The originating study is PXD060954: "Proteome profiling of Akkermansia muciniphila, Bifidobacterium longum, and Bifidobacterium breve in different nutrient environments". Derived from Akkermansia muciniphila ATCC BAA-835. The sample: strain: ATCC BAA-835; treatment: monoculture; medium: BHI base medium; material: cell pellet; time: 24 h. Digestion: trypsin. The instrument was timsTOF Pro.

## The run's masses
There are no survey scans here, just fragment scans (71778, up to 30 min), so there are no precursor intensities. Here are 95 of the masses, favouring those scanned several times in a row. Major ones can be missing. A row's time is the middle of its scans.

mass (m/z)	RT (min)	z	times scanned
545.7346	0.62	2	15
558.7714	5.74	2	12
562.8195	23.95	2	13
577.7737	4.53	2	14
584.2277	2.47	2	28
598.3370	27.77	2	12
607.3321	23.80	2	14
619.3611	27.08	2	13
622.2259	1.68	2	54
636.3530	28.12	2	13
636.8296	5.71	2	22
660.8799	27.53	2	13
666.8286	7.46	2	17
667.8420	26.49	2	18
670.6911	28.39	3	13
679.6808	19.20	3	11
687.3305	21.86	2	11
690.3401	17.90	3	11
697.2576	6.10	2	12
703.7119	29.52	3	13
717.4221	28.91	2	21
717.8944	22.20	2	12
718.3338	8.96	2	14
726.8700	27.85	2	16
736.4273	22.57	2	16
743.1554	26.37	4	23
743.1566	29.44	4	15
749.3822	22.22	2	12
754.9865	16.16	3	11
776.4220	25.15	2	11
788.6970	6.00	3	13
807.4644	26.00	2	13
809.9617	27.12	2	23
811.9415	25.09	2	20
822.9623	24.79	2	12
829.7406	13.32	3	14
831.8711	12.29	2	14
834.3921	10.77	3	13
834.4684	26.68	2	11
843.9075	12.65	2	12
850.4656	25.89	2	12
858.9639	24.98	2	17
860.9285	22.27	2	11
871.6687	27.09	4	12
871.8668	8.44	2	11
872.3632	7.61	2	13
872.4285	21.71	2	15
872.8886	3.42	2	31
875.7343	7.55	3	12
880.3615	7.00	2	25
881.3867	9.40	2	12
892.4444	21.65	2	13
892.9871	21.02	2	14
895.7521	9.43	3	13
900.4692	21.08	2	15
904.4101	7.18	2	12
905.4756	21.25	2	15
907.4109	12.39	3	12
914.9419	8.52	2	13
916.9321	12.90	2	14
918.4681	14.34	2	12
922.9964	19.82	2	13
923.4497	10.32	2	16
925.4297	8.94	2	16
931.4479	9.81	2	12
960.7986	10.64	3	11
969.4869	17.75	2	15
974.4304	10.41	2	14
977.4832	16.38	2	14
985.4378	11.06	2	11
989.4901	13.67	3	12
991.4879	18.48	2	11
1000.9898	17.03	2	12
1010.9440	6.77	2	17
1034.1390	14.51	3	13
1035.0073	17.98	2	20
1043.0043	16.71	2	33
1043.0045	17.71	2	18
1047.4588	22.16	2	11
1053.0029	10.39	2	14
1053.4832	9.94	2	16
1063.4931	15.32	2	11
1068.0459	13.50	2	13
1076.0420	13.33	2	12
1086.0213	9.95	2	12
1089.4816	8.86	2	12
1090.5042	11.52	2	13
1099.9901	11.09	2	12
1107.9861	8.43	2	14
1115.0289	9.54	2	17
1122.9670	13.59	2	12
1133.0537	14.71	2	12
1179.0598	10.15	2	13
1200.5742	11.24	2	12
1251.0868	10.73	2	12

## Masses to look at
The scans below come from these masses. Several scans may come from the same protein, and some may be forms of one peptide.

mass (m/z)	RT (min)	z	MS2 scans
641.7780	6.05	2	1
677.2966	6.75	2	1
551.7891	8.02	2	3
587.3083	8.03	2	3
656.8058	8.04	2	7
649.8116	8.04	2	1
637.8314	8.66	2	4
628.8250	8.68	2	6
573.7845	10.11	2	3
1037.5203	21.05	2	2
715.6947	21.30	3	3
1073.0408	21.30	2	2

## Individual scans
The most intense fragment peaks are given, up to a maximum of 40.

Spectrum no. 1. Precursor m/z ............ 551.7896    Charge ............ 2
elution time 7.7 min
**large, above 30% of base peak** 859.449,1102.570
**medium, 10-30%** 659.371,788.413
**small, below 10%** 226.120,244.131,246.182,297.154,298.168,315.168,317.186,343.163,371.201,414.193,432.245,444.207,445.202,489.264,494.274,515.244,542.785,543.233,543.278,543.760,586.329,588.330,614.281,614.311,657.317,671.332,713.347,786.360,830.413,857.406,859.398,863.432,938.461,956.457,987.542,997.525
Annotated peaks: y2 = 246.18 | y4 = 432.25 | y5 = 489.26 | y6 = 588.33 | y7 = 659.37 | y8 = 788.41 | y9 = 859.45 | y10 = 987.54 | y10++ = 494.27 | b2 = 244.13 | b3 = 315.17 | b4 = 444.21 | b5 = 515.24 | b6 = 614.31 | b7 = 671.33 | b8 = 786.36 | b9 = 857.41 | b10 = 956.46 | b2-H2O = 226.12 | b3-H2O = 297.15 | b10-H2O = 938.46 | prec-H2O++ = 542.79 | prec-NH3++ = 543.28 | prec = 1102.57
Sequence: DKAEAVGDAVK, 99%

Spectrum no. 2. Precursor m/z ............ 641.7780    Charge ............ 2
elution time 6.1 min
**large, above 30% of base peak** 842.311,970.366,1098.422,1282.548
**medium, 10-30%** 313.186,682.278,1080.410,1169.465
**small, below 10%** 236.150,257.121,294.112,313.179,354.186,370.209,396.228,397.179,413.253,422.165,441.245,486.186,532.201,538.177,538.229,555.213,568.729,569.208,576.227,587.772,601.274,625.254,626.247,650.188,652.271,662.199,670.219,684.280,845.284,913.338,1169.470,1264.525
Annotated peaks: y5 = 538.23 | y6 = 625.25 | y7 = 682.28 | y8 = 842.31 | y9 = 913.34 | y10 = 970.37 | y11 = 1098.42 | y12 = 1169.47 | b3 = 313.19 | b4 = 370.21 | b5 = 441.25 | b6 = 601.27 | y11-H2O = 1080.41 | y12-H2O++ = 576.23 | prec = 1282.55
Sequence: LAQGAC(+57.02)GSGSC(+57.02)SK, 99%

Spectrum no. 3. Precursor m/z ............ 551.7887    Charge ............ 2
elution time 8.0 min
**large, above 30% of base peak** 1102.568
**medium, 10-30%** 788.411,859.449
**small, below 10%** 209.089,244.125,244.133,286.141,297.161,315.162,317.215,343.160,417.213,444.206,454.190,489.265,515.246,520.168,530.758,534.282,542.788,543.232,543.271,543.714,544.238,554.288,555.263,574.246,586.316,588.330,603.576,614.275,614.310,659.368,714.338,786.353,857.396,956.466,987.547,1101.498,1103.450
Same precursor as scan 1 and at about the same time. The peaks in common include scan 1's b9, b10, y5, y6, y7, y8, y9 and y10.
Annotated peaks: y3 = 317.22 | y5 = 489.27 | y6 = 588.33 | y7 = 659.37 | y8 = 788.41 | y9 = 859.45 | y10 = 987.55 | b2 = 244.13 | b3 = 315.16 | b4 = 444.21 | b5 = 515.25 | b6 = 614.31 | b8 = 786.35 | b9 = 857.40 | b10 = 956.47 | a6 = 586.32 | prec-H2O++ = 542.79 | prec-NH3++ = 543.27 | prec = 1102.57 | internal AVGD = 343.16
Sequence: DKAEAVGDAVK, 99%

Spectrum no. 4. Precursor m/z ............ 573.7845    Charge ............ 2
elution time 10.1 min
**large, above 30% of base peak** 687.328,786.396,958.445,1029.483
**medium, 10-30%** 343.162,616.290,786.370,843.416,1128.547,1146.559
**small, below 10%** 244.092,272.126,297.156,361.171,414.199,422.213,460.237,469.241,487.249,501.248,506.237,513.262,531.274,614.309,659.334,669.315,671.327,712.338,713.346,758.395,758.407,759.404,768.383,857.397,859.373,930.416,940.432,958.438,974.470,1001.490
Annotated peaks: y4 = 361.17 | y5 = 460.24 | y6 = 531.27 | y10 = 974.47 | b5 = 487.25 | b6 = 616.29 | b7 = 687.33 | b8 = 786.40 | b9 = 843.42 | b9++ = 422.21 | b10 = 958.45 | b11 = 1029.48 | y4-H2O = 343.16 | y6-H2O = 513.26 | y8-H2O = 713.35 | b5-H2O = 469.24 | b7-H2O = 669.32 | b8-H2O = 768.38 | b10-H2O = 940.43 | b11-H2O++ = 506.24 | a7 = 659.33 | a8 = 758.40 | a11 = 1001.49 | prec = 1146.56 | internal GDA = 244.09
Sequence: TADKAEAVGDAV, 99%

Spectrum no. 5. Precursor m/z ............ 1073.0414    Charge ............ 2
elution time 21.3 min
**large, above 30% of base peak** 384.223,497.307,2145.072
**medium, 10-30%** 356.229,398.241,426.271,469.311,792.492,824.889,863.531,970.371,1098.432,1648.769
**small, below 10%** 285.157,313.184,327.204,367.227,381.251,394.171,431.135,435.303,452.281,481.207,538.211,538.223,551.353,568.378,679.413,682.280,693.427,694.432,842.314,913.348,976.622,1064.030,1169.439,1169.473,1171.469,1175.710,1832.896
Relative to scan 2, the neutral mass is about 862.53 Da heavier. Shared peaks include scan 2's y5, y7, y8, y9, y10, y11 and y12. Shifted by that mass: scan 2's b3 to 1175.71 (b13 here).
Annotated peaks: y3 = 394.17 | y4 = 481.21 | y5 = 538.22 | y7 = 682.28 | y8 = 842.31 | y9 = 913.35 | y10 = 970.37 | y11 = 1098.43 | y12 = 1169.47 | y17 = 1648.77 | y17++ = 824.89 | y19 = 1832.90 | b4 = 313.18 | b5 = 384.22 | b6 = 497.31 | b8 = 693.43 | b9 = 792.49 | b10 = 863.53 | b11 = 976.62 | b13 = 1175.71 | a5 = 356.23 | a6 = 469.31 | prec-H2O++ = 1064.03 | prec = 2145.07 | internal VAIP = 381.25 | internal PVVALA = 551.35
Sequence: AAAVAIPVVALAQGAC(+57.02)GSGSC(+57.02)SK, 99%

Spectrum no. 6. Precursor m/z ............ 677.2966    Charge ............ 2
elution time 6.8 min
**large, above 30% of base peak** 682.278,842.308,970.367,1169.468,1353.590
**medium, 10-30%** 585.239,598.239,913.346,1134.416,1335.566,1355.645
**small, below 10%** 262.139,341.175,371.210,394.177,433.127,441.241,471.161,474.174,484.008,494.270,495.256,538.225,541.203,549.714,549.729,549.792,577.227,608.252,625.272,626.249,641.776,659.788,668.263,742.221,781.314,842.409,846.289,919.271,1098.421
Against scan 2, the neutral mass is about 71.04 Da heavier. Recurring here: that scan's y5, y7, y8, y9, y10, y11 and y12. Shifted by that mass: scan 2's b4 to 441.24 (b5 here).
Annotated peaks: y3 = 394.18 | y5 = 538.23 | y6 = 625.27 | y7 = 682.28 | y8 = 842.31 | y9 = 913.35 | y10 = 970.37 | y11 = 1098.42 | y11++ = 549.71 | y12 = 1169.47 | y12++ = 585.24 | y13++ = 641.78 | b5 = 441.24 | y11-NH3++ = 541.20 | b6-H2O = 494.27 | b6-NH3 = 495.26 | prec = 1353.59
Sequence: ALAQGAC(+57.02)GSGSC(+57.02)SK, 99%

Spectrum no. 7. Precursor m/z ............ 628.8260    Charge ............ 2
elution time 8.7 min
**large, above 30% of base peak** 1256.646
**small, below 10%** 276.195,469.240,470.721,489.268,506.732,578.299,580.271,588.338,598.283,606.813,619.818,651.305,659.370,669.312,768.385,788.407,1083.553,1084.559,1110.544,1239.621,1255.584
Compared with scan 1, this peptide measures about 154.07 Da heavier. Recurring here: that scan's y5, y6, y7 and y8. Moved by the same mass: that scan's b3 to 469.24 (b5 here), b4 to 598.28 (b6 here), b5 to 669.31 (b7 here), b6 to 768.39 (b8 here), b10 to 1110.54 (b12 here).
Annotated peaks: y5 = 489.27 | y6 = 588.34 | y7 = 659.37 | y8 = 788.41 | y11 = 1084.56 | y12++ = 578.30 | b5 = 469.24 | b6 = 598.28 | b7 = 669.31 | b8 = 768.39 | b10++ = 470.72 | b12 = 1110.54 | b6-H2O = 580.27 | b7-H2O = 651.31 | prec-H2O++ = 619.82 | prec = 1256.65
Sequence: TAD(-18.01)KAEAVGDAVK, 80% or T(-18.01)ADKAEAVGDAVK, 5%

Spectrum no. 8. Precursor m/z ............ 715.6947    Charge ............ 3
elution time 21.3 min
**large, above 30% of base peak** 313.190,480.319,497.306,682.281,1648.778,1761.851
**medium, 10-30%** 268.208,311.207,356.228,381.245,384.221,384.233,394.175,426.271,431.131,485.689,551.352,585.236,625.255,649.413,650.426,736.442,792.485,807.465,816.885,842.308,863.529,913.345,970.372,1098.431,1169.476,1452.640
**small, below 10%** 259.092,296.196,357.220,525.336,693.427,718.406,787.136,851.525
Same neutral mass as scan 5, in a different charge state and at about the same time. The peaks in common include scan 5's y3, y7, y8, y9, y10, y11, y12 and y17.
Annotated peaks: y3 = 394.18 | y6 = 625.26 | y7 = 682.28 | y8 = 842.31 | y9 = 913.35 | y10 = 970.37 | y10++ = 485.69 | y11 = 1098.43 | y12 = 1169.48 | y12++ = 585.24 | y15 = 1452.64 | y17 = 1648.78 | y18 = 1761.85 | b4 = 313.19 | b5 = 384.22 | b6 = 497.31 | b8 = 693.43 | b9 = 792.49 | b10 = 863.53 | a5 = 356.23 | internal PVV = 296.20 | internal PVVAL = 480.32 | internal PVVALA = 551.35
Sequence: AAAVAIPVVALAQGAC(+57.02)GSGSC(+57.02)SK, 99%

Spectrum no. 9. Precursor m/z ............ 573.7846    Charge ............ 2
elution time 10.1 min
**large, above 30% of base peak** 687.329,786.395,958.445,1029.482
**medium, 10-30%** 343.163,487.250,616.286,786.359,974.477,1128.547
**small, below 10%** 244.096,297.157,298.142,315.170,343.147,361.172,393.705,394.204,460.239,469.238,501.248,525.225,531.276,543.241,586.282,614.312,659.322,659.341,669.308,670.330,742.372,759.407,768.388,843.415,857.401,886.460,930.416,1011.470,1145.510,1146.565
Same precursor as scan 4 and at about the same time. The peaks in common include that scan's b8, b9, b10, b11, y4, y5, y6 and y10.
Annotated peaks: y4 = 361.17 | y5 = 460.24 | y6 = 531.28 | y10 = 974.48 | b5 = 487.25 | b6 = 616.29 | b7 = 687.33 | b8 = 786.40 | b8++ = 393.71 | b9 = 843.42 | b10 = 958.45 | b11 = 1029.48 | y4-H2O = 343.16 | b5-H2O = 469.24 | b8-H2O = 768.39 | b11-H2O = 1011.47 | prec = 1146.57
Sequence: TADKAEAVGDAV, 99%

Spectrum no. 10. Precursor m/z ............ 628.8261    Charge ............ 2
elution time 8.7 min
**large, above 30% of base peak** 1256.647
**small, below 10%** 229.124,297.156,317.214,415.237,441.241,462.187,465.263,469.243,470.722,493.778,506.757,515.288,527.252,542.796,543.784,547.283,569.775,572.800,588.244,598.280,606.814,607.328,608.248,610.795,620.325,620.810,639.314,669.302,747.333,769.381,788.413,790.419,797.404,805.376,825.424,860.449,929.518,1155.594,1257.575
Annotated peaks: y3 = 317.21 | y8 = 788.41 | y11++ = 542.80 | y12 = 1155.59 | b5 = 469.24 | b6 = 598.28 | b9 = 825.42 | b10++ = 470.72 | a5 = 441.24 | prec-NH3++ = 620.33 | prec = 1256.65
Sequence: TAD(-18.01)KAEAVGDAVK, 25% or T(-18.01)ADKAEAVGDAVK, 10%

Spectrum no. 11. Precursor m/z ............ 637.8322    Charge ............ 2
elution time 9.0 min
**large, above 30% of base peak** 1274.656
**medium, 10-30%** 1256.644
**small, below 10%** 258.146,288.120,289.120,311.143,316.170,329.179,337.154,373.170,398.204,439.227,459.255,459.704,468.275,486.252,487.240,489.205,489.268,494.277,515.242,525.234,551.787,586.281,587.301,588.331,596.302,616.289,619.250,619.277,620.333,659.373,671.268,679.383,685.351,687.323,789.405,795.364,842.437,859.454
Relative to scan 9, this peptide measures about 128.10 Da heavier. The peaks in common include scan 9's b5, b6 and b7. Moved by the same mass: scan 9's y4 to 489.27 (y5 here), y5 to 588.33 (y6 here), y6 to 659.37 (y7 here).
Annotated peaks: y5 = 489.27 | y6 = 588.33 | y7 = 659.37 | y9 = 859.45 | y10++ = 494.28 | y11++ = 551.79 | y12++ = 587.30 | b3 = 288.12 | b5 = 487.24 | b6 = 616.29 | b7 = 687.32 | b11++ = 515.24 | y9-NH3 = 842.44 | b4-H2O = 398.20 | a5 = 459.26 | prec = 1274.66 | internal KAE = 329.18
Sequence: TADKAEAVGDAVK, 99%

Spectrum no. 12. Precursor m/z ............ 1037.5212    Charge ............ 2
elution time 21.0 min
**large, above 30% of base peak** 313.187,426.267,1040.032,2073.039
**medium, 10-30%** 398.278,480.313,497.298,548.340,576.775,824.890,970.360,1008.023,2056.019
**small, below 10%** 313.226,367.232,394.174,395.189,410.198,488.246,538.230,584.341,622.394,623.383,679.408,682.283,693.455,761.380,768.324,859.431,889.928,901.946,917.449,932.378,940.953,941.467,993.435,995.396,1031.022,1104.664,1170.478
Against scan 8, the neutral mass is about 71.03 Da lighter. The peaks in common include scan 8's y3, y7 and y10. Moved by the same mass: that scan's b5 to 313.19 (b4 here), b6 to 426.27 (b5 here), b8 to 622.39 (b7 here).
Annotated peaks: y3 = 394.17 | y5 = 538.23 | y7 = 682.28 | y10 = 970.36 | y17++ = 824.89 | b4 = 313.19 | b5 = 426.27 | b7 = 622.39 | b12 = 1104.66 | a5 = 398.28 | internal PVVA = 367.23 | internal PVVAL = 480.31
Sequence: AAVAIPVVALAQGAC(+57.02)GSGSC(+57.02)SK, 85%

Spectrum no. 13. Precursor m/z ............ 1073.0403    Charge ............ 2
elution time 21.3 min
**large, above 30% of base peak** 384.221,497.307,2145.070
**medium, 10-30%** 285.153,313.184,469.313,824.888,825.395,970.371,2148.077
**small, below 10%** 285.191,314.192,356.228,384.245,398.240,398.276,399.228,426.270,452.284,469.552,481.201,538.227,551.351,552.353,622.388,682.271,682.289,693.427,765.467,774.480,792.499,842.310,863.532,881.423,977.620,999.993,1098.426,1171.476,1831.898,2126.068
Same precursor as scan 5 and at about the same time. Recurring here: that scan's b10, y4, y5, y7, y8, y10, y11 and y17++.
Annotated peaks: y4 = 481.20 | y5 = 538.23 | y7 = 682.29 | y8 = 842.31 | y10 = 970.37 | y11 = 1098.43 | y17++ = 824.89 | y18++ = 881.42 | b4 = 313.18 | b5 = 384.22 | b6 = 497.31 | b8 = 693.43 | b9 = 792.50 | b10 = 863.53 | b9-H2O = 774.48 | a4 = 285.19 | a5 = 356.23 | a6 = 469.31 | prec = 2145.07 | internal PVVALA = 551.35 | y17++ iso1 = 825.40
Sequence: AAAVAIPVVALAQGAC(+57.02)GSGSC(+57.02)SK, 99%

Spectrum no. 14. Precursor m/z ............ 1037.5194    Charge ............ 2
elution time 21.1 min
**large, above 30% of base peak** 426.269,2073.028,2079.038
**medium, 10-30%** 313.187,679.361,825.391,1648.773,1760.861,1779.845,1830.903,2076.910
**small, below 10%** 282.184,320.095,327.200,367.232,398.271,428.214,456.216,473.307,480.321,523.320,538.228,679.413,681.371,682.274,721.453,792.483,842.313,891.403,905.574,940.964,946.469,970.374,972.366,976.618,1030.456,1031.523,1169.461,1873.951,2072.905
Same precursor as scan 12 and at about the same time. The peaks in common include that scan's b4, b5, y5, y7 and y10.
Annotated peaks: y5 = 538.23 | y7 = 682.27 | y8 = 842.31 | y10 = 970.37 | y12 = 1169.46 | y17 = 1648.77 | b4 = 313.19 | b5 = 426.27 | b6 = 523.32 | b8 = 721.45 | b9 = 792.48 | b10 = 905.57 | b11 = 976.62 | internal PVVA = 367.23
Sequence: AAVAIPVVALAQGAC(+57.02)GSGSC(+57.02)SK, 99%

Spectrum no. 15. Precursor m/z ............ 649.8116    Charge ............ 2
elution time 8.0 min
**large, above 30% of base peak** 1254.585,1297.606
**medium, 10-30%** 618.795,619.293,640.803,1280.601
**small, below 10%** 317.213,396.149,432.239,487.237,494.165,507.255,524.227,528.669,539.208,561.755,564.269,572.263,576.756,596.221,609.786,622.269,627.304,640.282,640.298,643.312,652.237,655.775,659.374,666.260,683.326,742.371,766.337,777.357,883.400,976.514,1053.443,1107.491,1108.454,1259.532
Annotated peaks: y3 = 317.21 | y7 = 683.33 | y9 = 883.40 | b11 = 1053.44 | b12++ = 576.76 | prec-H2O++ = 640.80
Sequence: TADKAEAVGDAVK, carrying an aluminium ion in place of three protons (+23.958 Da) at an undetermined site, 40%

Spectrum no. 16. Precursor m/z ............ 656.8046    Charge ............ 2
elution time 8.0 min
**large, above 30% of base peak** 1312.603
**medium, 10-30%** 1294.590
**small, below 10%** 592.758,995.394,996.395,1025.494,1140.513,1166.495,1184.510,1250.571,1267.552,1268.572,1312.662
Annotated peaks: y10 = 1025.49 | y11 = 1140.51 | b10 = 996.40 | b12 = 1166.50 | prec = 1312.60
Sequence: TADKAEAVGDAVK, carrying a calcium ion in place of two protons (+37.947 Da) at an undetermined site, 40%

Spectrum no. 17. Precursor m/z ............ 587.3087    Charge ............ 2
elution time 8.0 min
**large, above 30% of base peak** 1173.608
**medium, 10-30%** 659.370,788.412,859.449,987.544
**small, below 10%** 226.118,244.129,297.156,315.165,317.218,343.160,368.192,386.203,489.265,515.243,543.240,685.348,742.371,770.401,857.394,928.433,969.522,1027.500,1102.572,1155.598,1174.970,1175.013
Relative to scan 1, this peptide measures about 71.04 Da heavier. The peaks in common include scan 1's y5, y7, y8, y9 and y10. Shifted by that mass: that scan's b2 to 315.17 (b3 here), b3 to 386.20 (b4 here), b4 to 515.24 (b5 here), b6 to 685.35 (b7 here), b7 to 742.37 (b8 here).
Annotated peaks: y3 = 317.22 | y5 = 489.27 | y7 = 659.37 | y8 = 788.41 | y9 = 859.45 | y10 = 987.54 | y11 = 1102.57 | b3 = 315.17 | b4 = 386.20 | b5 = 515.24 | b7 = 685.35 | b8 = 742.37 | b9 = 857.39 | b10 = 928.43 | b11 = 1027.50 | y8-H2O = 770.40 | b3-H2O = 297.16 | b4-H2O = 368.19 | prec = 1173.61 | internal DK = 244.13 | internal AVGD = 343.16
Sequence: ADKAEAVGDAVK, 99%

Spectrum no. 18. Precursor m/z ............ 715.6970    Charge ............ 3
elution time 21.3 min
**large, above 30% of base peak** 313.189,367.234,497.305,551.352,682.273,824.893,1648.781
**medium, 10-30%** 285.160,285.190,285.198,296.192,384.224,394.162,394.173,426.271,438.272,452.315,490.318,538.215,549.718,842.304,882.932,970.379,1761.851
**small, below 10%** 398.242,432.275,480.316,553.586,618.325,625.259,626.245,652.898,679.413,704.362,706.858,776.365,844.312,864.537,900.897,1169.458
Same neutral mass as scan 5, at another charge and at about the same time. The peaks in common include that scan's b6, y3, y7, y8, y10, y12, y17 and y17++.
Annotated peaks: y3 = 394.17 | y6 = 625.26 | y7 = 682.27 | y8 = 842.30 | y10 = 970.38 | y11++ = 549.72 | y12 = 1169.46 | y16++ = 776.37 | y17 = 1648.78 | y17++ = 824.89 | y18 = 1761.85 | b4 = 313.19 | b5 = 384.22 | b6 = 497.31 | a4 = 285.19 | internal PVVA = 367.23 | internal PVVAL = 480.32 | internal PVVALA = 551.35
Sequence: AAAVAIPVVALAQGAC(+57.02)GSGSC(+57.02)SK, 99%

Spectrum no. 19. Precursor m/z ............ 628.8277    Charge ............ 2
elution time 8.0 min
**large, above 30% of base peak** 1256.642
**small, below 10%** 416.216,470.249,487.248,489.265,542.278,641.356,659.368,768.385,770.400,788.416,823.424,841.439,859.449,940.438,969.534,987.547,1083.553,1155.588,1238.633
Compared with scan 11, the neutral mass is about 18.01 Da lighter. Recurring here: that scan's b5, y5 and y7. Shifted by that mass: scan 11's y9 to 841.44.
Annotated peaks: y5 = 489.27 | y7 = 659.37 | y8 = 770.40 | y9 = 841.44 | y10 = 969.53 | y12 = 1155.59 | b4 = 416.22 | b5 = 487.25 | b8 = 768.39 | b10 = 940.44 | y7-H2O = 641.36 | y9-H2O = 823.42 | prec = 1256.64
Sequence: TADKAE(-18.01)AVGDAVK, 85%

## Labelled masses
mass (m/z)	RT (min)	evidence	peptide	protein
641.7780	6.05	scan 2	LAQGAC(+57.02)GSGSC(+57.02)SK	Late embryogenesis abundant protein (B2UQI0)
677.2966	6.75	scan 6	ALAQGAC(+57.02)GSGSC(+57.02)SK	Late embryogenesis abundant protein (B2UQI0)
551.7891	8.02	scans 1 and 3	DKAEAVGDAVK	Late embryogenesis abundant protein (B2UQI0)
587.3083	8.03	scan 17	ADKAEAVGDAVK	Late embryogenesis abundant protein (B2UQI0)
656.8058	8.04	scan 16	TADKAEAVGDAVK + a calcium ion in place of two protons (+37.947 Da) (site open) (only a guess)	Late embryogenesis abundant protein (B2UQI0), if the peptide is right
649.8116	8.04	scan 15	TADKAEAVGDAVK plus an aluminium ion in place of three protons (+23.958 Da), site not determined (only a guess)	Late embryogenesis abundant protein (B2UQI0), if the peptide is right
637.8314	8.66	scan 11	TADKAEAVGDAVK	Late embryogenesis abundant protein (B2UQI0)
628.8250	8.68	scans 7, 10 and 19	TADKAE(-18.01)AVGDAVK	Late embryogenesis abundant protein (B2UQI0)
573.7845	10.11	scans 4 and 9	TADKAEAVGDAV	Late embryogenesis abundant protein (B2UQI0)
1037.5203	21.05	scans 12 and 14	AAVAIPVVALAQGAC(+57.02)GSGSC(+57.02)SK	Late embryogenesis abundant protein (B2UQI0)
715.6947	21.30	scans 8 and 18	AAAVAIPVVALAQGAC(+57.02)GSGSC(+57.02)SK	Late embryogenesis abundant protein (B2UQI0)
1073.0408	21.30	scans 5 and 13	AAAVAIPVVALAQGAC(+57.02)GSGSC(+57.02)SK	Late embryogenesis abundant protein (B2UQI0)

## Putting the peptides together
- Scans 1, 2, 3, 4, 5, 6, 7, 8, 9, 11, 12, 13, 14, 17, 18 and 19: 8 peptides of Late embryogenesis abundant protein (Amuc_0882, B2UQI0). These scans cover residues 10-32 and 95-107 of its 109 residues. Scans 10, 15 and 16 may belong here too.